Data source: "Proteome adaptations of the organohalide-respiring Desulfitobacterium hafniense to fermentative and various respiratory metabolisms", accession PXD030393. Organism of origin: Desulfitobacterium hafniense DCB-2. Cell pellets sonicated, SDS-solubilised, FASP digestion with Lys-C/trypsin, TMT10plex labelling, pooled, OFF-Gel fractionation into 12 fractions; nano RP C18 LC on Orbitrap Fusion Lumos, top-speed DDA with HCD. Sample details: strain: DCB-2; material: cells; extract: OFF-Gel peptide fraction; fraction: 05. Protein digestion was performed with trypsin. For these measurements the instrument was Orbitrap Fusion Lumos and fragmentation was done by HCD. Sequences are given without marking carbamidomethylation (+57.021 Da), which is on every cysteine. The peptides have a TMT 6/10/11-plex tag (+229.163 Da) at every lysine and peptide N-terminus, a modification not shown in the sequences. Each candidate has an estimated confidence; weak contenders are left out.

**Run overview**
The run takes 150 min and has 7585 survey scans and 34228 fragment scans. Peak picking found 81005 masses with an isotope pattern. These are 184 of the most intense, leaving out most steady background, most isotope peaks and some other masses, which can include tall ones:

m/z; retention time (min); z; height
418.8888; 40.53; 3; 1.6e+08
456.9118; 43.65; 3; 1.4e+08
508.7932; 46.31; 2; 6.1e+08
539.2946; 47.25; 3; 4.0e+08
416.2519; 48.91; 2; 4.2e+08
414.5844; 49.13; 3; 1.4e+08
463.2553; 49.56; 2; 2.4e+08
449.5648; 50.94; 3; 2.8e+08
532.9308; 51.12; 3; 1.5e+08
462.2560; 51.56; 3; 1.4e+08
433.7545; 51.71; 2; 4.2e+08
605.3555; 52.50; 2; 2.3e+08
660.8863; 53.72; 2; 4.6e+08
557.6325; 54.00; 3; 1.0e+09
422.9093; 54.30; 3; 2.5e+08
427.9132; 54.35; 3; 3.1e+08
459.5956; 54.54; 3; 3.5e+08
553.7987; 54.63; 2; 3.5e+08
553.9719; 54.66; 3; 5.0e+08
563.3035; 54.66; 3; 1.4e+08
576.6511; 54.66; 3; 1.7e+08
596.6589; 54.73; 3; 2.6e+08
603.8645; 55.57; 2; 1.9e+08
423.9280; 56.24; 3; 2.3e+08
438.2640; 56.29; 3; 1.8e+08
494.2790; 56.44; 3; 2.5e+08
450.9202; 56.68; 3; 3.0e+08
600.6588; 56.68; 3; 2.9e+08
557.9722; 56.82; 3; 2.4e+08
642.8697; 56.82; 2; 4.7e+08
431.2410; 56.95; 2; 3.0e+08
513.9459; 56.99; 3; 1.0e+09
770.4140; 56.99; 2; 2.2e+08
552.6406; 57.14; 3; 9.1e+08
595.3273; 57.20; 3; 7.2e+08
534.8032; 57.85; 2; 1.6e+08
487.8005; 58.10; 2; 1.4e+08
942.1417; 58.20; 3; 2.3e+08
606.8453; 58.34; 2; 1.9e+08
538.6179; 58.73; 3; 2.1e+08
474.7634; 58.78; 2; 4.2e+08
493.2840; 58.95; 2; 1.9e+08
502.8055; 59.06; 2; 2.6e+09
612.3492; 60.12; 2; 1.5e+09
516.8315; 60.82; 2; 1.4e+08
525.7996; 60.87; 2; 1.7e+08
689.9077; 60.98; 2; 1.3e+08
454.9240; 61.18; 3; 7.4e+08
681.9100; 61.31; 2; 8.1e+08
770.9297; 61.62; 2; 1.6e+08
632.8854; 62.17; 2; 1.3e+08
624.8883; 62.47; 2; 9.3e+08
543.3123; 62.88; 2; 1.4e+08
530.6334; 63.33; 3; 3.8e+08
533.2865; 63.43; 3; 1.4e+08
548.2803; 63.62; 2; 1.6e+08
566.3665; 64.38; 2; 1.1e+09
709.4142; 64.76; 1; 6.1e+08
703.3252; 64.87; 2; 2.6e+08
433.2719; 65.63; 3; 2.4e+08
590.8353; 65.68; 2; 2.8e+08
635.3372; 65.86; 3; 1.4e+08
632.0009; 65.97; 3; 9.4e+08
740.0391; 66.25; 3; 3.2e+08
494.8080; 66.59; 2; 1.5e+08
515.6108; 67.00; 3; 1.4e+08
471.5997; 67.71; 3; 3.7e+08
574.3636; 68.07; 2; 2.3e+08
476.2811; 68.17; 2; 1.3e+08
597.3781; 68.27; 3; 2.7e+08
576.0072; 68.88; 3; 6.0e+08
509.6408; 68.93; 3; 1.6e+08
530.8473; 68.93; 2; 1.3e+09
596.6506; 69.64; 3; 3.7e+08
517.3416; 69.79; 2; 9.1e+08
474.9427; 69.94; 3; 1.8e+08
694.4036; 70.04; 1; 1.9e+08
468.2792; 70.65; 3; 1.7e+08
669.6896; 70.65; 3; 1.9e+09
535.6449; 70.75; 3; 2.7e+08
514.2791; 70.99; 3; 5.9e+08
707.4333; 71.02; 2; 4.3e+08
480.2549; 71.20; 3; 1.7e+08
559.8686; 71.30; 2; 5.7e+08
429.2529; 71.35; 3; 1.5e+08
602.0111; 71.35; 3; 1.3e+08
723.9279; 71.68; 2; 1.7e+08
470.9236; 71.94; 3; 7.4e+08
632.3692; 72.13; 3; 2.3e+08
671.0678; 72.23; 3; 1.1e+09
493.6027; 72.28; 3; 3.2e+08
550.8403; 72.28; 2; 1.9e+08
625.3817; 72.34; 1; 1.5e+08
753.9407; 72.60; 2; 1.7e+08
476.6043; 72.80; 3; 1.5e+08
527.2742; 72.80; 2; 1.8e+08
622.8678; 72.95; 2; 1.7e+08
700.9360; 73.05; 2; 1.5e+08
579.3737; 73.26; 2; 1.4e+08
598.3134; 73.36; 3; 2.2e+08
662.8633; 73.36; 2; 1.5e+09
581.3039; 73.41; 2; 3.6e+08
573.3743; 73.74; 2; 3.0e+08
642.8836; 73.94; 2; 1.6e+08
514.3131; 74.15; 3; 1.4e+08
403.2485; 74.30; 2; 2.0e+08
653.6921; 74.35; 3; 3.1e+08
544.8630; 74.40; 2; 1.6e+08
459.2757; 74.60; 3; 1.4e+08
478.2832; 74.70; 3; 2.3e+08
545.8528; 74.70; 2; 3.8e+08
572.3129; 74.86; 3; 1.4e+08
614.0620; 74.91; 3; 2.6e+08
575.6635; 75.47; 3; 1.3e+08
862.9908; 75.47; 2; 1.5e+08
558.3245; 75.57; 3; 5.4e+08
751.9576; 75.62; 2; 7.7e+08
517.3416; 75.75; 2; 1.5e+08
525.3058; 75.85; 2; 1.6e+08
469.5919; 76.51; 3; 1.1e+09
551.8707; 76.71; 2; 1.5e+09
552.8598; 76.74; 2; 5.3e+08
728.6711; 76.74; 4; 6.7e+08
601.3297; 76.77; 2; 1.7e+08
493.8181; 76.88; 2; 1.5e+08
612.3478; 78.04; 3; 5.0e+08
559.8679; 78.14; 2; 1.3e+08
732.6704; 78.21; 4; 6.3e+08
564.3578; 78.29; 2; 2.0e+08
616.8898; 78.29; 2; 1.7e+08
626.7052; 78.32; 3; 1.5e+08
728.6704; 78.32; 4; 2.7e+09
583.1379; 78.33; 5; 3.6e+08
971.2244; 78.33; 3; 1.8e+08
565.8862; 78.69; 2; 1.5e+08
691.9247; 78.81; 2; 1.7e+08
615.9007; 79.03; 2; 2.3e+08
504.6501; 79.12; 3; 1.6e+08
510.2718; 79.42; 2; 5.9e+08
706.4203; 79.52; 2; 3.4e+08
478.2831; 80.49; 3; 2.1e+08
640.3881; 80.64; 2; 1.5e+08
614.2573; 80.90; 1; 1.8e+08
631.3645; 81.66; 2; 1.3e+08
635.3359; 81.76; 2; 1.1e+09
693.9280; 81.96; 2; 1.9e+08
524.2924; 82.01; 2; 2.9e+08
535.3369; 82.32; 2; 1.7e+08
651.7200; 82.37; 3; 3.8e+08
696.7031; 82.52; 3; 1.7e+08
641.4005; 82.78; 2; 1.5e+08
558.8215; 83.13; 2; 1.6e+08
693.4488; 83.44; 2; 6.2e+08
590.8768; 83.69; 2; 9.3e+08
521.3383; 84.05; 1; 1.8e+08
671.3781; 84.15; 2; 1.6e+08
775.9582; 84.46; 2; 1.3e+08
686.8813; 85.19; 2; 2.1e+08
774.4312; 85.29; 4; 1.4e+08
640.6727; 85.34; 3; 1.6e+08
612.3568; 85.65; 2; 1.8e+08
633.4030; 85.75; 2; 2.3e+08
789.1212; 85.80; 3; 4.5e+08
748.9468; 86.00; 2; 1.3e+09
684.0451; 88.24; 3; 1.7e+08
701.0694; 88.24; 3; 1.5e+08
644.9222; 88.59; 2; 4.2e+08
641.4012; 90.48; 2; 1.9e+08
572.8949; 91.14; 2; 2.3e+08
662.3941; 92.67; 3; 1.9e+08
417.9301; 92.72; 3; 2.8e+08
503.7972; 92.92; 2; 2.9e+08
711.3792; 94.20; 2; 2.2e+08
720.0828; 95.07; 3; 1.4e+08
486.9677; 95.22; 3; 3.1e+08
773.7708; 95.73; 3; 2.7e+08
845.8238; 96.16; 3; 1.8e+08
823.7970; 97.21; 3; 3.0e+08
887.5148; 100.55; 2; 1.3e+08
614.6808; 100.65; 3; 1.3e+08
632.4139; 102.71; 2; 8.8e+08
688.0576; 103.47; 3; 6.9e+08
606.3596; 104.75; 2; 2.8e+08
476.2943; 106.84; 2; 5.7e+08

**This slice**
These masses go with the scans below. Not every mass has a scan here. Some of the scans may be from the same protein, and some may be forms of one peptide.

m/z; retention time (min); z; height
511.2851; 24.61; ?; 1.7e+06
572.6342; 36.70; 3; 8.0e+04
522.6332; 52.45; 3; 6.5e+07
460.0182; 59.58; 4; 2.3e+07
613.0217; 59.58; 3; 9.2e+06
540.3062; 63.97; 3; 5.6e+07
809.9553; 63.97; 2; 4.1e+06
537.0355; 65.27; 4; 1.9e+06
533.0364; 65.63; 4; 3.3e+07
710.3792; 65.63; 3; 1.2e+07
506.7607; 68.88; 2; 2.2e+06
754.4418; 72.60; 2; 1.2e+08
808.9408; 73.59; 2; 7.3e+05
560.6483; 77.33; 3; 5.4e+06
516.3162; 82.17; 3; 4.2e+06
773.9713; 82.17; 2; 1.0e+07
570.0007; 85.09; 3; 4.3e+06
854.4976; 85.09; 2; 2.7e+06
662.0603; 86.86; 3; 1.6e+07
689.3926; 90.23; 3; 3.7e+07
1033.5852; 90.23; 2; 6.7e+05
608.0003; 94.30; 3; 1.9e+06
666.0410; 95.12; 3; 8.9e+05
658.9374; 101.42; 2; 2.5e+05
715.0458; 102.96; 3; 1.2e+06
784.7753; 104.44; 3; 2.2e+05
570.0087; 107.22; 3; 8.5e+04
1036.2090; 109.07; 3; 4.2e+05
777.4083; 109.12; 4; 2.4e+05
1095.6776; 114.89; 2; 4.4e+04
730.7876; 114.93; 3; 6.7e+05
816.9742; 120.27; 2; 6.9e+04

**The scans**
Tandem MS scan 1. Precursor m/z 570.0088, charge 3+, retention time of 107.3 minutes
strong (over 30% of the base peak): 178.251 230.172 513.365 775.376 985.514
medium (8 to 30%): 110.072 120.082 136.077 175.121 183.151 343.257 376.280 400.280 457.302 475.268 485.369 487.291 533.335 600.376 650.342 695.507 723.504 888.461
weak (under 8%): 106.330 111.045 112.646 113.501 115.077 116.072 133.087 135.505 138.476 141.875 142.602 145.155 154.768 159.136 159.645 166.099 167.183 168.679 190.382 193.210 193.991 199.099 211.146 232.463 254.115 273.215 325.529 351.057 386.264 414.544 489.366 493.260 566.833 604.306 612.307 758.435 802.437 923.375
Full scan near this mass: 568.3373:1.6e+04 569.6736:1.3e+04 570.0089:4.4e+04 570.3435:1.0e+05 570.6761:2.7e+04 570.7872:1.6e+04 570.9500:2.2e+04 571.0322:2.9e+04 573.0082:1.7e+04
Assignments:
- 175.12: y1 +R
- 475.27: y4 +NVS
- 604.31: y5 +E
- 775.38: y7 +GN
- 888.46: y8 +L
- 985.51: y9 +P
- 493.26: y9(2+)
- 343.26: b1 +L
- 400.28: b2 +G
- 513.37: b3 +I
- 723.50: b5 +PL
- 485.37: a3
- 695.51: a5
- 183.15: internal IP-CO
- 211.15: internal IP
- 230.17: cleaved tag
Candidate peptides:
1) LGIPLPLGNENVSR [almost certain]
Source protein: Uncharacterized protein (Dhaf_4814, B8FZ57)

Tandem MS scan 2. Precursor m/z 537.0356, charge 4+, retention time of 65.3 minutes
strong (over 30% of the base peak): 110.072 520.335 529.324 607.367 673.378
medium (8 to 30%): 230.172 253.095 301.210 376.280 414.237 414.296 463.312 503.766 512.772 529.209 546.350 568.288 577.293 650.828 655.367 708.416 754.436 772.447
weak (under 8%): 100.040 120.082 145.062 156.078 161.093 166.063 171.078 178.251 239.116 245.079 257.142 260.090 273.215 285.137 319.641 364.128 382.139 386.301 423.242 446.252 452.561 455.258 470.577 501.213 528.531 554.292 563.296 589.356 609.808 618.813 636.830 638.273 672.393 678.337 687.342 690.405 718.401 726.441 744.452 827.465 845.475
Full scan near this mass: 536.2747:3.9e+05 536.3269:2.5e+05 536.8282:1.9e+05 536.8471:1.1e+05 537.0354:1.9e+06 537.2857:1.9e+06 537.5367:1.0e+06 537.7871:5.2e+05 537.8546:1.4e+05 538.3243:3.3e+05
Assignments: nothing assigned
Candidate peptides: no peptide assigned

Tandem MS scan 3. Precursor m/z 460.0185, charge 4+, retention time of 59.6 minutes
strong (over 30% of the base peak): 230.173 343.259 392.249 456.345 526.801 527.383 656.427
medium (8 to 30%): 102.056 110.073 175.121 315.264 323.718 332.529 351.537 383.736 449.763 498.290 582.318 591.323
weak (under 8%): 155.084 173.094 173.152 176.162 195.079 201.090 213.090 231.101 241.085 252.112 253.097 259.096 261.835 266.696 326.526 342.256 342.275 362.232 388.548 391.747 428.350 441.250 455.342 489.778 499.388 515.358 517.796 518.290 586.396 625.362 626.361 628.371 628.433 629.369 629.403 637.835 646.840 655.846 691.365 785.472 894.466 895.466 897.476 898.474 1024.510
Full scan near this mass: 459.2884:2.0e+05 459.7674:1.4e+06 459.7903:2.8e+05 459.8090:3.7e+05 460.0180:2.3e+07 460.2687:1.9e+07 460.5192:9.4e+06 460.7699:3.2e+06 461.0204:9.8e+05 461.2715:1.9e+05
Assignments:
- 175.12: y1 +R
- 266.70: y2(2+) +K
- 323.72: y3(2+) +N
- 392.25: y4(2+) +H
- 261.84: y4(3+)
- 449.76: y5(2+) +D
- 498.29: y6(2+) +P
- 332.53: y6(3+)
- 526.80: y7(2+) +G
- 351.54: y7(3+)
- 591.32: y8(2+) +E
- 655.85: y9(2+) +E
- 691.37: y10(2+) +A
- 343.26: b1 +I
- 456.35: b2 +L
- 527.38: b3 +A
- 656.43: b4 +E
- 785.47: b5 +E
- 515.36: y2-NH3
- 629.40: y3-NH3
- 383.74: y4-NH3(2+)
- 441.25: y5-NH3(2+)
- 489.78: y6-NH3(2+)
- 517.80: y7-H2O(2+)
- 518.29: y7-NH3(2+)
- 582.32: y8-H2O(2+)
- 646.84: y9-H2O(2+)
- 315.26: a1
- 428.35: a2
- 499.39: a3
- 628.43: a4
- 155.08: internal GP
- 173.09: internal AE-CO
- 201.09: internal AE
- 213.09: internal PD
- 231.10: internal EE-CO
- 241.09: internal EE-H2O
- 252.11: internal HN
- 253.10: internal DH
- 259.10: internal EE
- 102.06: Imm-E
- 110.07: Imm-H
- 230.17: cleaved tag
Candidate peptides:
1) ILAEEGPDHNKR [almost certain]
Source protein: Ribonuclease 3 (rnc, B8FRR9)

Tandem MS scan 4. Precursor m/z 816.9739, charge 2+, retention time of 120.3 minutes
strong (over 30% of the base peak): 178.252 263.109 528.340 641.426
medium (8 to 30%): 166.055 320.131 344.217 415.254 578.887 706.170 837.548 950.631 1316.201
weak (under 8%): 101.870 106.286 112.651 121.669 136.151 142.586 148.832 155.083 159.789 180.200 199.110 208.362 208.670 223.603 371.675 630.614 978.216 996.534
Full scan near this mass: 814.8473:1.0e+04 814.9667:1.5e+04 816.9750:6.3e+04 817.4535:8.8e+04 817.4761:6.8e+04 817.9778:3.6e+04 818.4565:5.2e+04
Assignments:
- 166.06: y1 +M(+15.99)
- 263.11: y2 +P
- 320.13: y3 +G
- 344.22: b1 +N
- 415.25: b2 +A
- 528.34: b3 +I
- 641.43: b4 +L
- 837.55: b6 +PV
- 950.63: b7 +I
- 199.11: y2-CH4SO
- 155.08: internal GP
Candidate peptides:
1) NAILPVITYVGPM(+15.99) [almost certain]
Source protein: Binding-protein-dependent transport systems inner membrane component (Dhaf_3020, B8FZY2)

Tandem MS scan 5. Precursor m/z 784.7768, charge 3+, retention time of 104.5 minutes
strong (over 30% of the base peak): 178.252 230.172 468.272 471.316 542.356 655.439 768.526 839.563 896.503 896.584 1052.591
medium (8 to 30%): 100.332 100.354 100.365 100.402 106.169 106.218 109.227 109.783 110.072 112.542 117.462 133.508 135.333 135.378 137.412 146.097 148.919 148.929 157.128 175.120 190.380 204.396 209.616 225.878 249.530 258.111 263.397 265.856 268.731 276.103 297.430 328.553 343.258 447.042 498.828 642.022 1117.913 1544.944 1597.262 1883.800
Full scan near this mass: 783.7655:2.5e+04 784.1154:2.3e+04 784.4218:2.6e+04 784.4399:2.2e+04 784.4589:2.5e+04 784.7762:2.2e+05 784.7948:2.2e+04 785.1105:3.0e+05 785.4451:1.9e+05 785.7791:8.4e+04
Assignments:
- 175.12: y1 +R
- 468.27: y4 +HVG
- 896.50: y8
- 1052.59: y10 +GV
- 343.26: b1 +I
- 471.32: b2 +Q
- 542.36: b3 +A
- 655.44: b4 +I
- 768.53: b5 +L
- 839.56: b6 +A
- 896.58: b7 +G
- 258.11: internal QE
- 276.10: internal M(+15.99)Q
- 110.07: Imm-H
- 230.17: cleaved tag
Candidate peptides:
1) IQAILAGM(+15.99)QEGVISLDHVGR [almost certain]
Source protein: histidine kinase (Dhaf_4049, B8FT43)

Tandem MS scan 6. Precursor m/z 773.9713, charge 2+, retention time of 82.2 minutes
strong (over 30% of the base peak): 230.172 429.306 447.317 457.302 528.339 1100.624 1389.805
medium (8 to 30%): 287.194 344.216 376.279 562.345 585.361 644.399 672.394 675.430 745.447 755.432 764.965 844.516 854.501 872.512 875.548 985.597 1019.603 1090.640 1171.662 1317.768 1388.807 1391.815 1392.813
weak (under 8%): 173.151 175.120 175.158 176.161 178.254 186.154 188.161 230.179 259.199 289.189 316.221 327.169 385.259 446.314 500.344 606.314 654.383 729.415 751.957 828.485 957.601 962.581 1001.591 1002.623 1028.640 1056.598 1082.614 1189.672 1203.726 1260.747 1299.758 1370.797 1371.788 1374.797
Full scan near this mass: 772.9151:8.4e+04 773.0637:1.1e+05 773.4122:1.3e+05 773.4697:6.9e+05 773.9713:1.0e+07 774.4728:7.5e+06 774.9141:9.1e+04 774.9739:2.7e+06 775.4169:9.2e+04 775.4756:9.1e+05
Assignments:
- 376.28: y1 +K
- 447.32: y2 +A
- 562.35: y3 +D
- 675.43: y4 +L
- 875.55: y6 +TV
- 962.58: y7 +S
- 1019.60: y8 +G
- 1090.64: y9 +A
- 1203.73: y10 +L
- 1260.75: y11 +G
- 287.19: b1 +G
- 344.22: b2 +G
- 457.30: b3 +L
- 528.34: b4 +A
- 585.36: b5 +G
- 672.39: b6 +S
- 872.51: b8 +TV
- 985.60: b9 +L
- 1100.62: b10 +D
- 1171.66: b11 +A
- 1001.59: y8-H2O
- 654.38: b6-H2O
- 755.43: b7-H2O
- 854.50: b8-H2O
- 1082.61: b10-H2O
- 259.20: a1
- 316.22: a2
- 429.31: a3
- 500.34: a4
- 644.40: a6
- 844.52: a8
- 957.60: a9
- 764.97: precursor-H2O(2+)
- 230.17: cleaved tag
Candidate peptides:
1) GGLAGSTVLDAK [almost certain]
Source protein: 2-hydroxy-3-oxopropionate reductase (Dhaf_1173, B8G116)

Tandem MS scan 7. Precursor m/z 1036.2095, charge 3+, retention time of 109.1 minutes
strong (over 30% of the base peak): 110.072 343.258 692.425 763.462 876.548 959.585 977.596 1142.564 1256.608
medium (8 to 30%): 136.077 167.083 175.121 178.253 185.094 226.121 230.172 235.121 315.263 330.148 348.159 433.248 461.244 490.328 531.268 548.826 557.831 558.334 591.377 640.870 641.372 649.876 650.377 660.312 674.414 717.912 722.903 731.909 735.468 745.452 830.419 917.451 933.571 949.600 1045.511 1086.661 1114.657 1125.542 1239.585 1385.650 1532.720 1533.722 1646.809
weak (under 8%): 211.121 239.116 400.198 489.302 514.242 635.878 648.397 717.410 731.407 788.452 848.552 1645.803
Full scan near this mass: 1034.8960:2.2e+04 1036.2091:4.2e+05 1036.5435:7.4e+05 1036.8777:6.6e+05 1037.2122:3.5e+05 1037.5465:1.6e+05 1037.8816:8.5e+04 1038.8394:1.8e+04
Assignments:
- 175.12: y1 +R
- 531.27: y4 +NNQ
- 660.31: y5 +E
- 830.42: y7 +GL
- 917.45: y8 +S
- 1045.51: y9 +Q
- 1142.56: y10 +P
- 1256.61: y11 +N
- 1385.65: y12 +E
- 1532.72: y13 +F
- 1645.80: y14 +L
- 343.26: b1 +L
- 490.33: b2 +F
- 591.38: b3 +T
- 692.43: b4 +T
- 763.46: b5 +A
- 876.55: b6 +L
- 977.60: b7 +T
- 1114.66: b8 +H
- 557.83: b8(2+)
- 649.88: b10(2+) +PS
- 731.41: b11(2+) +Y
- 400.20: y3-NH3
- 514.24: y4-NH3
- 1125.54: y10-NH3
- 1239.59: y11-NH3
- 674.41: b4-H2O
- 745.45: b5-H2O
- 959.59: b7-H2O
- 548.83: b8-H2O(2+)
- 640.87: b10-H2O(2+)
- 315.26: a1
- 735.47: a5
- 848.55: a6
- 949.60: a7
- 1086.66: a8
- 167.08: internal PS-H2O
- 185.09: internal PS
- 211.12: internal TH-CO
- 226.12: internal PQ
- 235.12: internal HP
- 239.12: internal TH
- 330.15: internal PSY-H2O
- 348.16: internal PSY
- 461.24: internal PSYL
- 110.07: Imm-H
- 136.08: Imm-Y
- 230.17: cleaved tag
- 558.33: b8(2+) 13C
- 641.37: b10-H2O(2+) 13C
- 650.38: b10(2+) 13C
- 731.91: b11(2+) 13C
- 1533.72: y13 13C
- 1646.81: y14 13C
Candidate peptides:
1) LFTTALTHPSYLFENPQSGLENNQR [almost certain]
Source protein: Ribonuclease 3 (rnc, B8FRR9)

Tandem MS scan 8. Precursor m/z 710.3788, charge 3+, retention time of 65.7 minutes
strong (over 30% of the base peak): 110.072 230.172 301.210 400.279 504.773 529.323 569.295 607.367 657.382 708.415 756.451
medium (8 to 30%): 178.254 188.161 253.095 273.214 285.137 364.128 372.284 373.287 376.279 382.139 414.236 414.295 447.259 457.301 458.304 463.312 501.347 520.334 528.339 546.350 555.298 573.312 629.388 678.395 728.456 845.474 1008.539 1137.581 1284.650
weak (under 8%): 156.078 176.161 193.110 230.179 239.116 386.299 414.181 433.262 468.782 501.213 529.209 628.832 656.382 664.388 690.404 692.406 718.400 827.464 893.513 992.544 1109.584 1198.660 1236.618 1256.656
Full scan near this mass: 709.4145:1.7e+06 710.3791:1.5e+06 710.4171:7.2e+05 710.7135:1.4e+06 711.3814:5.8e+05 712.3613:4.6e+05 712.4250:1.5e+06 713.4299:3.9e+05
Assignments:
- 376.28: y1 +K
- 463.31: y2 +S
- 520.33: y3 +G
- 607.37: y4 +S
- 708.42: y5 +T
- 845.47: y6 +H
- 992.54: y7 +F
- 1236.62: y9 +DE
- 301.21: b1 +A
- 414.30: b2 +I
- 529.32: b3 +D
- 657.38: b4 +Q
- 756.45: b5 +V
- 893.51: b6 +H
- 447.26: b6(2+)
- 1008.54: b7 +D
- 504.77: b7(2+)
- 1137.58: b8 +E
- 569.30: b8(2+)
- 1284.65: b9 +F
- 690.40: y5-H2O
- 827.46: y6-H2O
- 414.24: y6-H2O(2+)
- 273.21: a1
- 386.30: a2
- 629.39: a4
- 728.46: a5
- 1109.58: a8
- 1256.66: a9
- 239.12: internal HT
- 253.10: internal HD
- 285.14: internal FH
- 364.13: internal HDE-H2O
- 382.14: internal HDE
- 414.18: internal EFH
- 529.21: internal HDEF
- 110.07: Imm-H
- 230.17: cleaved tag
Candidate peptides:
1) AIDQVHDEFHTSGSK [almost certain]
Source protein: Methyl-accepting chemotaxis sensory transducer (Dhaf_2177, B8FSK0)

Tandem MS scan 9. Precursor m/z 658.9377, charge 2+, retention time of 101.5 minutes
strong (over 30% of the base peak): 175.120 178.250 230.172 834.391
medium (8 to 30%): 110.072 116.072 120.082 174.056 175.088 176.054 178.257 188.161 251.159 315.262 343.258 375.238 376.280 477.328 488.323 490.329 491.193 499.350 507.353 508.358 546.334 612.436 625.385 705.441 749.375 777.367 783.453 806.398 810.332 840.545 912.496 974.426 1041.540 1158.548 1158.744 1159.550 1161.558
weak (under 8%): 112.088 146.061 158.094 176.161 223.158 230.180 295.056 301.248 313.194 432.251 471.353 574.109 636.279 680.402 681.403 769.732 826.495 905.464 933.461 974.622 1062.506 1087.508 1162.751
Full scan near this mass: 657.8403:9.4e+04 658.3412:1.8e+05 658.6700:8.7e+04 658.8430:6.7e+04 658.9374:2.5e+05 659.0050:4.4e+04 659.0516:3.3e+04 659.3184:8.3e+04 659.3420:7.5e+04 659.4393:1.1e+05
Assignments:
- 376.28: y1 +K
- 477.33: y2 +T
- 705.44: y4 +LD
- 974.62: y7 +GVL
- 343.26: b1 +L
- 499.35: b3 +GV
- 612.44: b4 +L
- 840.55: b6 +LD
- 315.26: a1
- 471.35: a3
- 230.17: cleaved tag
Candidate peptides:
1) LGVLLDTK [about even]
Source protein: Pyruvate kinase (Dhaf_2755, B8FWG8), if the peptide is right

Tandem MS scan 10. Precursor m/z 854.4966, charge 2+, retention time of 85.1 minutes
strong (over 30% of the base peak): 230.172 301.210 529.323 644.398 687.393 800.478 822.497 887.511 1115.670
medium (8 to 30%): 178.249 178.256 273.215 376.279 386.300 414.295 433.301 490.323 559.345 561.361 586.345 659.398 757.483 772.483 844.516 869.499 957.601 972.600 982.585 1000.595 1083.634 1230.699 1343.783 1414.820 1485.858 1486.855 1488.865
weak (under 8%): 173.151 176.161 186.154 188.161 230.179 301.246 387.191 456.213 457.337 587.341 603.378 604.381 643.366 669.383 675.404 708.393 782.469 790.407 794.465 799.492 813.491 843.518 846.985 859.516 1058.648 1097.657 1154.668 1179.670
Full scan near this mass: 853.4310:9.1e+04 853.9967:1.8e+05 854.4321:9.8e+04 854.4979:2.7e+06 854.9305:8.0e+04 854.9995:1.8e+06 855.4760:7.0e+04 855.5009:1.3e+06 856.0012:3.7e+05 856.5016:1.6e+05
Assignments:
- 376.28: y1 +K
- 433.30: y2 +G
- 490.32: y3 +G
- 561.36: y4 +A
- 708.39: y5 +M(+15.99)
- 1179.67: y10
- 301.21: b1 +A
- 414.30: b2 +I
- 529.32: b3 +D
- 586.35: b4 +G
- 687.39: b5 +T
- 800.48: b6 +L
- 887.51: b7 +S
- 1000.60: b8 +I
- 644.40: y5-CH4SO
- 757.48: y6-CH4SO
- 844.52: y7-CH4SO
- 957.60: y8-CH4SO
- 1058.65: y9-CH4SO
- 1115.67: y10-CH4SO
- 1230.70: y11-CH4SO
- 1343.78: y12-CH4SO
- 669.38: b5-H2O
- 782.47: b6-H2O
- 869.50: b7-H2O
- 982.59: b8-H2O
- 1083.63: b9-CH4SO
- 1154.67: b10-CH4SO
- 273.22: a1
- 386.30: a2
- 659.40: a5
- 772.48: a6
- 859.52: a7
- 972.60: a8
- 822.50: precursor-CH4SO(2+)
- 387.19: internal IDGT
- 230.17: cleaved tag
Candidate peptides:
1) AIDGTLSIM(+15.99)AGGK [almost certain]
Source protein: 2-hydroxy-3-oxopropionate reductase (Dhaf_1173, B8G116)

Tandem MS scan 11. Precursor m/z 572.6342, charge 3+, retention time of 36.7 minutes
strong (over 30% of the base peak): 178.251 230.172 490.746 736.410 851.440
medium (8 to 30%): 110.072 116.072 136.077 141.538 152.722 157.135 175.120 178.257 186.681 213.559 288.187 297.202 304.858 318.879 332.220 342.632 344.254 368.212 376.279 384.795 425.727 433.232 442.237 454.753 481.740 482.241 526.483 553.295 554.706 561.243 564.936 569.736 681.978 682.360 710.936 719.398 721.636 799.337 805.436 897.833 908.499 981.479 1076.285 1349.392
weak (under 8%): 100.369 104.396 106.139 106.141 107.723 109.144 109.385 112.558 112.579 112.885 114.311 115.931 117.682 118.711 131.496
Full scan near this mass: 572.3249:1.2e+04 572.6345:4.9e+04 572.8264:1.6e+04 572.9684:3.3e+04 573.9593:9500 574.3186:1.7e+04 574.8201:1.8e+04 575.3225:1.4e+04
Assignments: nothing assigned
Candidate peptides: no confident match

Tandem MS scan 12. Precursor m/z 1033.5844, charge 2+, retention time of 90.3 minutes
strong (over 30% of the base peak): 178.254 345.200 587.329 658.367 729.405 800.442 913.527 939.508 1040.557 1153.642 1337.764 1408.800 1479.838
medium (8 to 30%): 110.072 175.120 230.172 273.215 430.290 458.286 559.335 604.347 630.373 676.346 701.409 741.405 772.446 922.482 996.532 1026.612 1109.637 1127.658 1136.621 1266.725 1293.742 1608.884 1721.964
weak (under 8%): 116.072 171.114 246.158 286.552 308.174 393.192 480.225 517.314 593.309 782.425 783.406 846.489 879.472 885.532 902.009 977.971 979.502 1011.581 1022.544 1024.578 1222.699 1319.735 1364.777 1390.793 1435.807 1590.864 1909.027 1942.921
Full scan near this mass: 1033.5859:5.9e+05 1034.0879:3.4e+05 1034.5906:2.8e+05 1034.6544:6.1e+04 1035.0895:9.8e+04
Assignments:
- 175.12: y1 +R
- 246.16: y2 +A
- 517.31: y5 +GLT
- 604.35: y6 +S
- 741.41: y7 +H
- 939.51: y9 +PT
- 1040.56: y10 +T
- 1153.64: y11 +L
- 1266.73: y12 +I
- 1337.76: y13 +A
- 1408.80: y14 +A
- 1479.84: y15 +A
- 1608.88: y16 +E
- 1721.96: y17 +L
- 345.20: b1 +D
- 458.29: b2 +L
- 587.33: b3 +E
- 658.37: b4 +A
- 729.41: b5 +A
- 800.44: b6 +A
- 913.53: b7 +I
- 1026.61: b8 +L
- 1127.66: b9 +T
- 922.48: y9-NH3
- 1022.54: y10-H2O
- 1136.62: y11-NH3
- 1390.79: y14-H2O
- 1590.86: y16-H2O
- 782.43: b6-H2O
- 902.01: b16-H2O(2+)
- 430.29: a2
- 559.34: a3
- 630.37: a4
- 701.41: a5
- 772.45: a6
- 885.53: a7
- 1024.58: precursor-H2O(2+)
- 171.11: internal GL
- 480.23: internal PTHSG
- 593.31: internal PTHSGL
- 110.07: Imm-H
- 230.17: cleaved tag
Candidate peptides:
1) DLEAAAILTPTHSGLTAR [almost certain]
Source protein: Pyruvate kinase (Dhaf_2755, B8FWG8)

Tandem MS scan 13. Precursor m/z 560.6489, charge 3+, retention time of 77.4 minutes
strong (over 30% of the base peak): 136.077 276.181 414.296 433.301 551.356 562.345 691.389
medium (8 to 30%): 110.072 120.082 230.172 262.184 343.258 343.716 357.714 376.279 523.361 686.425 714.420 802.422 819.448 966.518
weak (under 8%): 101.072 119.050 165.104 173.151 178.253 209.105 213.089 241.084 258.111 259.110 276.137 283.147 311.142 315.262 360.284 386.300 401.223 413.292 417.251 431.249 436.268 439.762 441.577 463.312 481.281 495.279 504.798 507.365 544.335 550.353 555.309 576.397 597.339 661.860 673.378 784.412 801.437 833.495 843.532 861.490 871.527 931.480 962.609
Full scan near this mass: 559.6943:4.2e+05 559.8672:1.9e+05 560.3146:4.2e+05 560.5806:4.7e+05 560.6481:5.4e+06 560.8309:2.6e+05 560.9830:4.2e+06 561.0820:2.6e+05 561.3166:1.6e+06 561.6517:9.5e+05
Assignments:
- 376.28: y1 +K
- 433.30: y2 +G
- 562.35: y3 +E
- 691.39: y4 +E
- 819.45: y5 +Q
- 966.52: y6 +F
- 343.26: b1 +L
- 414.30: b2 +A
- 551.36: b3 +H
- 276.18: b3(2+)
- 714.42: b4 +Y
- 357.71: b4(2+)
- 861.49: b5 +F
- 431.25: b5(2+)
- 495.28: b6(2+) +Q
- 544.34: y3-H2O
- 673.38: y4-H2O
- 801.44: y5-H2O
- 802.42: y5-NH3
- 401.22: y5-H2O(2+)
- 315.26: a1
- 386.30: a2
- 523.36: a3
- 686.43: a4
- 833.50: a5
- 209.11: internal AH
- 258.11: internal QE
- 276.14: internal FQ
- 283.15: internal YF-CO
- 311.14: internal YF
- 101.07: Imm-Q
- 110.07: Imm-H
- 120.08: Imm-F
- 136.08: Imm-Y
- 230.17: cleaved tag
Candidate peptides:
1) LAHYFQEEGK [almost certain]
Source protein: Signal recognition particle receptor FtsY (ftsY, B8FRM3)

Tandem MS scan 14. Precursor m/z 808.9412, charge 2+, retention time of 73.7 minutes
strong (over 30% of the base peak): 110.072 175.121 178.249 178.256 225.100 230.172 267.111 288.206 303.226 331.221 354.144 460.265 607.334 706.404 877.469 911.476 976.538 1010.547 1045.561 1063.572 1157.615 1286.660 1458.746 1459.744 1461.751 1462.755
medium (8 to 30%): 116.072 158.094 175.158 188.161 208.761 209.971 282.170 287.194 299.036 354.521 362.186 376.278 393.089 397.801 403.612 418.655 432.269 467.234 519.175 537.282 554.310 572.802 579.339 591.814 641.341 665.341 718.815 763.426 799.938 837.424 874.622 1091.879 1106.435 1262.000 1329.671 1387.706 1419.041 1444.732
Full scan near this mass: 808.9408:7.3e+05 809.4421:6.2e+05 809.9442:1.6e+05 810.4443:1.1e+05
Assignments:
- 175.12: y1 +R
- 288.21: y2 +L
- 554.31: y4 +HE
- 641.34: y5 +S
- 911.48: y8 +GNV
- 1010.55: y9 +V
- 1157.62: y10 +F
- 1286.66: y11 +E
- 331.22: b1 +T
- 460.27: b2 +E
- 607.33: b3 +F
- 706.40: b4 +V
- 763.43: b5 +G
- 877.47: b6 +N
- 976.54: b7 +V
- 1063.57: b8 +S
- 1329.67: b10 +HE
- 665.34: b10(2+)
- 158.09: y1-NH3
- 537.28: y4-NH3
- 837.42: y7-NH3
- 1045.56: b8-H2O
- 591.81: b9-H2O(2+)
- 303.23: a1
- 432.27: a2
- 579.34: a3
- 799.94: precursor-H2O(2+)
- 225.10: internal SH
- 267.11: internal HE
- 354.14: internal SHE
- 110.07: Imm-H
- 230.17: cleaved tag
Candidate peptides:
1) TEFVGNVSHELR [almost certain]
Source protein: histidine kinase (Dhaf_4049, B8FT43)

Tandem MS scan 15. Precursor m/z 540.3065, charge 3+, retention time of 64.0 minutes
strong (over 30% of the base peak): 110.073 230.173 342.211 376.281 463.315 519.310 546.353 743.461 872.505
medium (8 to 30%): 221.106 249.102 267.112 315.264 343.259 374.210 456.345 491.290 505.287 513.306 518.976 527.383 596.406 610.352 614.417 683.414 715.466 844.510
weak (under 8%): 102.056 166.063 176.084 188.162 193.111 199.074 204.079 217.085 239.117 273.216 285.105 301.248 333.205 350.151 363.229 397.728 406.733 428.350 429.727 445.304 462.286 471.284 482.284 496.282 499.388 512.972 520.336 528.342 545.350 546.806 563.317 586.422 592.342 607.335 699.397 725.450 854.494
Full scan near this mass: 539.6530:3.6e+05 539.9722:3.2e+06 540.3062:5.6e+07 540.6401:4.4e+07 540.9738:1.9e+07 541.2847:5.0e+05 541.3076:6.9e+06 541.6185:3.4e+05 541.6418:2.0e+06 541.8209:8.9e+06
Assignments:
- 376.28: y1 +K
- 463.32: y2 +S
- 610.35: y3 +M(+15.99)
- 374.21: y4(2+) +H
- 343.26: b1 +L
- 456.35: b2 +L
- 527.38: b3 +A
- 614.42: b4 +S
- 743.46: b5 +E
- 872.51: b6 +E
- 505.29: b7(2+) +H
- 445.30: y2-H2O
- 546.35: y3-CH4SO
- 592.34: y3-H2O
- 683.41: y4-CH4SO
- 342.21: y4-CH4SO(2+)
- 429.73: y5-H2O(2+)
- 596.41: b4-H2O
- 725.45: b5-H2O
- 854.49: b6-H2O
- 496.28: b7-H2O(2+)
- 315.26: a1
- 428.35: a2
- 499.39: a3
- 586.42: a4
- 715.47: a5
- 844.51: a6
- 518.98: precursor-CH4SO(3+)
- 199.07: internal SE-H2O
- 217.09: internal SE
- 239.12: internal EH-CO
- 249.10: internal EH-H2O
- 267.11: internal EH
- 285.11: internal HM(+15.99)
- 102.06: Imm-E
- 110.07: Imm-H
- 230.17: cleaved tag
Candidate peptides:
1) LLASEEHM(+15.99)SK [almost certain]
Source protein: Methyl-accepting chemotaxis sensory transducer (Dhaf_2177, B8FSK0)

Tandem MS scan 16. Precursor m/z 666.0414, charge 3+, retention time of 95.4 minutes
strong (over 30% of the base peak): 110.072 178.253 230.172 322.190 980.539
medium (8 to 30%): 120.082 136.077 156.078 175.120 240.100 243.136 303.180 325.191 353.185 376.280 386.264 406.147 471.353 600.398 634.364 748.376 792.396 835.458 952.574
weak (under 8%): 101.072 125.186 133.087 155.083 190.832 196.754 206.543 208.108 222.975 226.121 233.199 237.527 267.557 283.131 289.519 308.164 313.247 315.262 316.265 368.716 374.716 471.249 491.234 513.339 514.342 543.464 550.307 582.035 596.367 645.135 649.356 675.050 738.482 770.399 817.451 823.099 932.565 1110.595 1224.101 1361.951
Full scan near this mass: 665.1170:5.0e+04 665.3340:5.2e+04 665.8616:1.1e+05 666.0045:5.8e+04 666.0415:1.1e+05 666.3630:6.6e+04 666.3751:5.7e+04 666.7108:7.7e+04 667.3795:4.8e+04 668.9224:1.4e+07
Assignments: nothing assigned
Candidate peptides: no confident match

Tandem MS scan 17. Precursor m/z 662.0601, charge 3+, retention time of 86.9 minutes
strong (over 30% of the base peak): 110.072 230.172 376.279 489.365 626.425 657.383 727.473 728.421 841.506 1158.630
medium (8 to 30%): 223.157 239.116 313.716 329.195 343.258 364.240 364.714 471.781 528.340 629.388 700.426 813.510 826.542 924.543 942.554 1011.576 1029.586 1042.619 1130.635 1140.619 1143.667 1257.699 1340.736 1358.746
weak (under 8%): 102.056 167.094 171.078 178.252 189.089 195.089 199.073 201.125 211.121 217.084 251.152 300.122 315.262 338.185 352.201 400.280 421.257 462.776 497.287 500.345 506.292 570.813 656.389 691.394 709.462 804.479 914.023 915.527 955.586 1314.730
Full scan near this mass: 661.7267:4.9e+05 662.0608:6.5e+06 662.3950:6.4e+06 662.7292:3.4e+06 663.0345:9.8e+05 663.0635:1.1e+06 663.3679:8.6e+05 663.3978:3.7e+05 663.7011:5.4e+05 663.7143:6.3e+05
Assignments:
- 376.28: y1 +K
- 489.37: y2 +I
- 626.43: y3 +H
- 313.72: y3(2+)
- 727.47: y4 +T
- 364.24: y4(2+)
- 826.54: y5 +V
- 955.59: y6 +E
- 1042.62: y7 +S
- 1143.67: y8 +T
- 343.26: b1 +I
- 400.28: b2 +G
- 528.34: b3 +Q
- 657.38: b4 +E
- 728.42: b5 +A
- 841.51: b6 +L
- 942.55: b7 +T
- 1029.59: b8 +S
- 1158.63: b9 +E
- 1257.70: b10 +V
- 1358.75: b11 +T
- 709.46: y4-H2O
- 924.54: b7-H2O
- 1011.58: b8-H2O
- 1140.62: b9-H2O
- 1340.74: b11-H2O
- 315.26: a1
- 500.35: a3
- 629.39: a4
- 700.43: a5
- 813.51: a6
- 1130.64: a9
- 656.39: precursor-NH3(3+)
- 171.08: internal TS-H2O
- 189.09: internal TS
- 199.07: internal SE-H2O
- 201.13: internal VT
- 211.12: internal TH-CO
- 217.08: internal SE
- 223.16: internal HI-CO
- 239.12: internal TH
- 251.15: internal HI
- 338.19: internal VTH
- 352.20: internal THI
- 102.06: Imm-E
- 110.07: Imm-H
- 230.17: cleaved tag
Candidate peptides:
1) IGQEALTSEVTHIK [almost certain]
Source protein: Uncharacterized protein (Dhaf_4507, B8FWL0)

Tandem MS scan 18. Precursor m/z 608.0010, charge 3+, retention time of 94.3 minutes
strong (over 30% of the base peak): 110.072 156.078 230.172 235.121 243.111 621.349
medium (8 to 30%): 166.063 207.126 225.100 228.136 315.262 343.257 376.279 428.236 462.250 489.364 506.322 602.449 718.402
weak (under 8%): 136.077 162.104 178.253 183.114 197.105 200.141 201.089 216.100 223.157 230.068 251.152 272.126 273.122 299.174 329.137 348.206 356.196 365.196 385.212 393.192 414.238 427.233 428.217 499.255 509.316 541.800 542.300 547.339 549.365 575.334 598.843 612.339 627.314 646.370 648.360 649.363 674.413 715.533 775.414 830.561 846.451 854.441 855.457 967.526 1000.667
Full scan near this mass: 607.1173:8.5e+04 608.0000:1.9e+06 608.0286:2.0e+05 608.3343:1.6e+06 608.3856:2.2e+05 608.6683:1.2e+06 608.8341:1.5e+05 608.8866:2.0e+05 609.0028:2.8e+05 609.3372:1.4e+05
Assignments:
- 156.08: y1 +H
- 243.11: y2 +S
- 356.20: y3 +I
- 427.23: y4 +A
- 627.31: y6 +AE
- 854.44: y8 +NI
- 967.53: y9 +I
- 343.26: b1 +I
- 506.32: b2 +Y
- 621.35: b3 +D
- 718.40: b4 +P
- 855.46: b5 +H
- 428.24: b5(2+)
- 541.80: b7(2+) +IN
- 225.10: y2-H2O
- 315.26: a1
- 200.14: internal IN-CO
- 201.09: internal AE
- 207.13: internal PH-CO
- 223.16: internal HI-CO
- 228.14: internal IN
- 235.12: internal PH
- 251.15: internal HI
- 272.13: internal AEA
- 299.17: internal NIA
- 348.21: internal PHI
- 365.20: internal HIN
- 385.21: internal IAEA
- 428.22: internal NIAE
- 462.25: internal PHIN
- 575.33: internal PHINI
- 646.37: internal PHINIA
- 110.07: Imm-H
- 136.08: Imm-Y
- 230.17: cleaved tag
- 542.30: b7(2+) 13C
Candidate peptides:
1) IYDPHINIAEAISH [almost certain]
Source protein: Pyruvate kinase (Dhaf_2755, B8FWG8)

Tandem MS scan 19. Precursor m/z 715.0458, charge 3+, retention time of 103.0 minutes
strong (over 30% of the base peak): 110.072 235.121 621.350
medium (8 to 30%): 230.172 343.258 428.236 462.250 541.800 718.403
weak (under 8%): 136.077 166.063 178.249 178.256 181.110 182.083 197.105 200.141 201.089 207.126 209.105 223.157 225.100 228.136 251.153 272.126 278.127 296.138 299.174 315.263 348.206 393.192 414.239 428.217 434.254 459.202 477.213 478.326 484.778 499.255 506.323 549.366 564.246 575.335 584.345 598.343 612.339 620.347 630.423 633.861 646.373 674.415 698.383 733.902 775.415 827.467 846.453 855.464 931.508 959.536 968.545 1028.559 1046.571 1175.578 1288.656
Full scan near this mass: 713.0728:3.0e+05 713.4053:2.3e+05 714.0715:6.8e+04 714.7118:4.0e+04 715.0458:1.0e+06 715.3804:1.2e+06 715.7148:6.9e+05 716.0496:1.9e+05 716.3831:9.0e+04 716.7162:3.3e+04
Relative to scan 18, this peptide measures about 321.13 Da heavier. Recurring here: that scan's b1, b2, b3, b4, b5, b5(2+) and b7(2+). Moved by the same mass: scan 18's y1 to 477.21 (y4 here), y2 to 564.25 (y5 here), y8 to 1175.58 (y11 here), y9 to 1288.66 (y12 here).
Assignments:
- 182.08: y1 +Y
- 477.21: y4 +HAS
- 564.25: y5 +S
- 1175.58: y11
- 1288.66: y12 +I
- 343.26: b1 +I
- 506.32: b2 +Y
- 621.35: b3 +D
- 718.40: b4 +P
- 855.46: b5 +H
- 428.24: b5(2+)
- 968.55: b6 +I
- 484.78: b6(2+)
- 541.80: b7(2+) +N
- 598.34: b8(2+) +I
- 633.86: b9(2+) +A
- 698.38: b10(2+) +E
- 733.90: b11(2+) +A
- 459.20: y4-H2O
- 315.26: a1
- 478.33: a2
- 827.47: a5
- 181.11: internal HA-CO
- 197.11: internal SH-CO
- 200.14: internal IN-CO
- 201.09: internal AE
- 207.13: internal PH-CO
- 209.11: internal HA
- 223.16: internal HI-CO
- 225.10: internal SH
- 228.14: internal IN
- 235.12: internal PH
- 251.15: internal HI
- 272.13: internal AEA
- 278.13: internal SHA-H2O
- 296.14: internal SHA
- 299.17: internal NIA
- 348.21: internal PHI
- 428.22: internal NIAE
- 462.25: internal PHIN
- 575.34: internal PHINI
- 646.37: internal PHINIA
- 110.07: Imm-H
- 136.08: Imm-Y
- 230.17: cleaved tag
Candidate peptides:
1) IYDPHINIAEAISHASY [almost certain]
Source protein: Pyruvate kinase (Dhaf_2755, B8FWG8)

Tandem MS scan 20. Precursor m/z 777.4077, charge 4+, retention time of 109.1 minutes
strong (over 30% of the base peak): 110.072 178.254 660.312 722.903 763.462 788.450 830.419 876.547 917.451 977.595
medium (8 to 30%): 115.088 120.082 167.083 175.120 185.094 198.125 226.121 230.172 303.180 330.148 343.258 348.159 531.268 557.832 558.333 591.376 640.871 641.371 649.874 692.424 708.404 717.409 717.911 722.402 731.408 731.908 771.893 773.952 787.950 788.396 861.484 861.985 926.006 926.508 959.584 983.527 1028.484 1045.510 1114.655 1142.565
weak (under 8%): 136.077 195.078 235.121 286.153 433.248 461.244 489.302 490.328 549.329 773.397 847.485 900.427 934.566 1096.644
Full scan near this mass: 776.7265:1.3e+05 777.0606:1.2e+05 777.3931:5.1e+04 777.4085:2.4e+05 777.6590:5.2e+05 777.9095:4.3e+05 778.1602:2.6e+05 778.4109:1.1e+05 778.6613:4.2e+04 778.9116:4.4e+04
Same neutral mass as scan 7, in a different charge state and at about the same time. Recurring here: scan 7's b11(2+), y1, y4, y5, y7, y8, y9 and y10.
Assignments:
- 175.12: y1 +R
- 303.18: y2 +Q
- 531.27: y4 +NN
- 660.31: y5 +E
- 773.40: y6 +L
- 830.42: y7 +G
- 917.45: y8 +S
- 1045.51: y9 +Q
- 1142.57: y10 +P
- 343.26: b1 +L
- 490.33: b2 +F
- 591.38: b3 +T
- 692.42: b4 +T
- 763.46: b5 +A
- 876.55: b6 +L
- 977.60: b7 +T
- 1114.66: b8 +H
- 557.83: b8(2+)
- 649.87: b10(2+) +PS
- 731.41: b11(2+) +Y
- 787.95: b12(2+) +L
- 861.48: b13(2+) +F
- 926.01: b14(2+) +E
- 286.15: y2-NH3
- 900.43: y8-NH3
- 1028.48: y9-NH3
- 959.58: b7-H2O
- 1096.64: b8-H2O
- 640.87: b10-H2O(2+)
- 722.40: b11-H2O(2+)
- 167.08: internal PS-H2O
- 185.09: internal PS
- 198.13: internal PQ-CO
- 226.12: internal PQ
- 235.12: internal HP
- 330.15: internal PSY-H2O
- 348.16: internal PSY
- 461.24: internal PSYL
- 110.07: Imm-H
- 120.08: Imm-F
- 136.08: Imm-Y
- 230.17: cleaved tag
- 558.33: b8(2+) 13C
- 641.37: b10-H2O(2+) 13C
- 722.90: b11-H2O(2+) 13C
- 731.91: b11(2+) 13C
- 788.45: b12(2+) 13C
- 861.99: b13(2+) 13C
- 926.51: b14(2+) 13C
Candidate peptides:
1) LFTTALTHPSYLFENPQSGLENNQR [almost certain]
Source protein: Ribonuclease 3 (rnc, B8FRR9)

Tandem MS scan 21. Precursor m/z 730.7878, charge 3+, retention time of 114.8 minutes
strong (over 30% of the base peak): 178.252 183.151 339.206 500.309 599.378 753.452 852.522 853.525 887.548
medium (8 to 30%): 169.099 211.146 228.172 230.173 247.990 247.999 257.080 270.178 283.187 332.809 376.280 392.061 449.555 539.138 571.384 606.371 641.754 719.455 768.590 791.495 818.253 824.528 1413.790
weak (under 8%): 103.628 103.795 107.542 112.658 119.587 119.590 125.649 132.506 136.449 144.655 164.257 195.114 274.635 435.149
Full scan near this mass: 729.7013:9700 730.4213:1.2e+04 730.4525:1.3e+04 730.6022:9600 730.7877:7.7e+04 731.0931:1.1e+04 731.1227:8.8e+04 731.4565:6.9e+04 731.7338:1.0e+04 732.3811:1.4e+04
Assignments:
- 376.28: y1 +K
- 606.37: y3 +TE
- 719.46: y4 +I
- 887.55: y6 +PA
- 500.31: b3 +GVN
- 599.38: b4 +V
- 753.45: b6 +PG
- 852.52: b7 +V
- 571.38: a4
- 824.53: a7
- 339.21: internal PIQ
- 230.17: cleaved tag
- 853.53: b7 13C
Candidate peptides:
1) GVNVPGVPIQLPAITEK [almost certain]
Source protein: Pyruvate kinase (Dhaf_2755, B8FWG8)

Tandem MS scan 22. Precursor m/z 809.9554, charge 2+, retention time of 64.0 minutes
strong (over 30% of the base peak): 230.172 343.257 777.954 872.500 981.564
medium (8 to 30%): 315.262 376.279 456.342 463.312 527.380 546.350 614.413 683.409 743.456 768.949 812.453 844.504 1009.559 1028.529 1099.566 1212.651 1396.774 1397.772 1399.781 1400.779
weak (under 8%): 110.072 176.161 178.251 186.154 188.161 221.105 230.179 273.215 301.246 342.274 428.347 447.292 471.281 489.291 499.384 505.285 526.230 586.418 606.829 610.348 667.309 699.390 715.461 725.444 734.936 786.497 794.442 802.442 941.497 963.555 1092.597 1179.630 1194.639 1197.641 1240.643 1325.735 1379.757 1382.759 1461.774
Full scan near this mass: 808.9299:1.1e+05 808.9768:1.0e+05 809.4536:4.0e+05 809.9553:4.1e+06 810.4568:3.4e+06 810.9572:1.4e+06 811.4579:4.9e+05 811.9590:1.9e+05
Same neutral mass as scan 15, at another charge and at about the same time. Shared peaks include scan 15's b3, b4, b5, b6, b7(2+), y1, y2 and y3.
Assignments:
- 376.28: y1 +K
- 463.31: y2 +S
- 610.35: y3 +M(+15.99)
- 343.26: b1 +L
- 456.34: b2 +L
- 527.38: b3 +A
- 614.41: b4 +S
- 743.46: b5 +E
- 872.50: b6 +E
- 1009.56: b7 +H
- 505.29: b7(2+)
- 546.35: y3-CH4SO
- 683.41: y4-CH4SO
- 812.45: y5-CH4SO
- 941.50: y6-CH4SO
- 1028.53: y7-CH4SO
- 1099.57: y8-CH4SO
- 1212.65: y9-CH4SO
- 725.44: b5-H2O
- 1092.60: b8-CH4SO
- 1179.63: b9-CH4SO
- 315.26: a1
- 428.35: a2
- 499.38: a3
- 586.42: a4
- 715.46: a5
- 844.50: a6
- 981.56: a7
- 777.95: precursor-CH4SO(2+)
- 110.07: Imm-H
- 230.17: cleaved tag
Candidate peptides:
1) LLASEEHM(+15.99)SK [almost certain]
Source protein: Methyl-accepting chemotaxis sensory transducer (Dhaf_2177, B8FSK0)

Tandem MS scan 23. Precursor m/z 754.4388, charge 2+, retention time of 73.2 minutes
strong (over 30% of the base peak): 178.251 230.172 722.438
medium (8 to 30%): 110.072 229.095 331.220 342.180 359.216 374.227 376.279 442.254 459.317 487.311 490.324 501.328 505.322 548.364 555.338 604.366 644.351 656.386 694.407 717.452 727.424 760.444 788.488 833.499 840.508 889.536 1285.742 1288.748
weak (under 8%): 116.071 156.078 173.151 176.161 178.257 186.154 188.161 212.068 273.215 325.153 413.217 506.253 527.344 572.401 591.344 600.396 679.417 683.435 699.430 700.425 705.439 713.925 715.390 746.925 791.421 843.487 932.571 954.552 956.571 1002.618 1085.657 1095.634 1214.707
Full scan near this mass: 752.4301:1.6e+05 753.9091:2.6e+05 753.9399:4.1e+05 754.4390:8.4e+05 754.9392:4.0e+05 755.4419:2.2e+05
Assignments:
- 376.28: y1 +K
- 490.32: y3 +GG
- 604.37: y4 +N
- 717.45: y5 +L
- 788.49: y6 +A
- 889.54: y7 +T
- 1002.62: y8 +I
- 359.22: b1 +E
- 506.25: b2 +M(+15.99)
- 791.42: b5 +ITA
- 700.43: y5-NH3
- 1085.66: y9-CH4SO
- 442.25: b2-CH4SO
- 555.34: b3-CH4SO
- 656.39: b4-CH4SO
- 727.42: b5-CH4SO
- 840.51: b6-CH4SO
- 954.55: b7-CH4SO
- 331.22: a1
- 591.34: a3
- 722.44: precursor-CH4SO(2+)
- 229.10: internal NGG
- 342.18: internal LNGG
- 230.17: cleaved tag
Candidate peptides:
1) EM(+15.99)ITALNGGK [almost certain]
Source protein: Methyl-accepting chemotaxis sensory transducer (Dhaf_2177, B8FSK0)

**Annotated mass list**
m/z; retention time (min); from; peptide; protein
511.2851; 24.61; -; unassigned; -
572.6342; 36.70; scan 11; unassigned; -
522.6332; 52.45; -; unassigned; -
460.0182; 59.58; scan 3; ILAEEGPDHNKR; rnc
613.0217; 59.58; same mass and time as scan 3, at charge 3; ILAEEGPDHNKR; rnc
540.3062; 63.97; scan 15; LLASEEHM(+15.99)SK; Methyl-accepting chemotaxis sensory transducer (B8FSK0)
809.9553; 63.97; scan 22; LLASEEHM(+15.99)SK; Methyl-accepting chemotaxis sensory transducer (B8FSK0)
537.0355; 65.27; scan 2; unassigned; -
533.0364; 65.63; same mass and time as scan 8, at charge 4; AIDQVHDEFHTSGSK; Methyl-accepting chemotaxis sensory transducer (B8FSK0)
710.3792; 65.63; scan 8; AIDQVHDEFHTSGSK; Methyl-accepting chemotaxis sensory transducer (B8FSK0)
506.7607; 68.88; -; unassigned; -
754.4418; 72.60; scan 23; EM(+15.99)ITALNGGK; Methyl-accepting chemotaxis sensory transducer (B8FSK0)
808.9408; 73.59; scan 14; TEFVGNVSHELR; histidine kinase (B8FT43)
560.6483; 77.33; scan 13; LAHYFQEEGK; ftsY
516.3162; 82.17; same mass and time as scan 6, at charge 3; GGLAGSTVLDAK; 2-hydroxy-3-oxopropionate reductase (B8G116)
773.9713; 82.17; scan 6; GGLAGSTVLDAK; 2-hydroxy-3-oxopropionate reductase (B8G116)
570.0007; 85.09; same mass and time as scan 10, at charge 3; AIDGTLSIM(+15.99)AGGK; 2-hydroxy-3-oxopropionate reductase (B8G116)
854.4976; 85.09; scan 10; AIDGTLSIM(+15.99)AGGK; 2-hydroxy-3-oxopropionate reductase (B8G116)
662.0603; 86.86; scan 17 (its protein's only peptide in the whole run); IGQEALTSEVTHIK; Uncharacterized protein (B8FWL0) (rests on one peptide)
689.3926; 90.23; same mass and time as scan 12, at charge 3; DLEAAAILTPTHSGLTAR; Pyruvate kinase (B8FWG8)
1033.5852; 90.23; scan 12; DLEAAAILTPTHSGLTAR; Pyruvate kinase (B8FWG8)
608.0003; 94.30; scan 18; IYDPHINIAEAISH; Pyruvate kinase (B8FWG8)
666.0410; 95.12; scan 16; unassigned; -
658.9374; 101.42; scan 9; LGVLLDTK (only a guess); Pyruvate kinase (B8FWG8), if the peptide is right
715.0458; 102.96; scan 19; IYDPHINIAEAISHASY; Pyruvate kinase (B8FWG8)
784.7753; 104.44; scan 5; IQAILAGM(+15.99)QEGVISLDHVGR; histidine kinase (B8FT43)
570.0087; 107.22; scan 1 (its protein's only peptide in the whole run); LGIPLPLGNENVSR; Uncharacterized protein (B8FZ57) (rests on one peptide)
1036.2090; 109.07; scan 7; LFTTALTHPSYLFENPQSGLENNQR; rnc
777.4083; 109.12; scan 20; LFTTALTHPSYLFENPQSGLENNQR; rnc
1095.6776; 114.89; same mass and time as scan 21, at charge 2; GVNVPGVPIQLPAITEK; Pyruvate kinase (B8FWG8)
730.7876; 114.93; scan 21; GVNVPGVPIQLPAITEK; Pyruvate kinase (B8FWG8)
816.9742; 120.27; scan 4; NAILPVITYVGPM(+15.99); Binding-protein-dependent transport systems inner membrane component (B8FZY2)

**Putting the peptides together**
- Scans 3, 7 and 20: 2 peptides of Ribonuclease 3 (rnc, B8FRR9). These scans cover residues 51-75 and 210-221 of its 262 residues.
- Scans 5 and 14: 2 peptides of histidine kinase (Dhaf_4049, B8FT43). These scans cover residues 118-137 and 231-242 of its 468 residues.
- Scans 6 and 10: 2 peptides of 2-hydroxy-3-oxopropionate reductase (Dhaf_1173, B8G116). These scans cover residues 127-139 and 207-218 of its 296 residues.
- Scans 8, 15, 22 and 23: 3 peptides of Methyl-accepting chemotaxis sensory transducer (Dhaf_2177, B8FSK0). These scans cover residues 48-57, 348-357 and 424-438 of its 493 residues.
- Scans 12, 18, 19 and 21: 4 peptides of Pyruvate kinase (Dhaf_2755, B8FWG8). These scans cover residues 156-172, 342-358 and 363-380 of its 577 residues. Scan 9 may belong here too.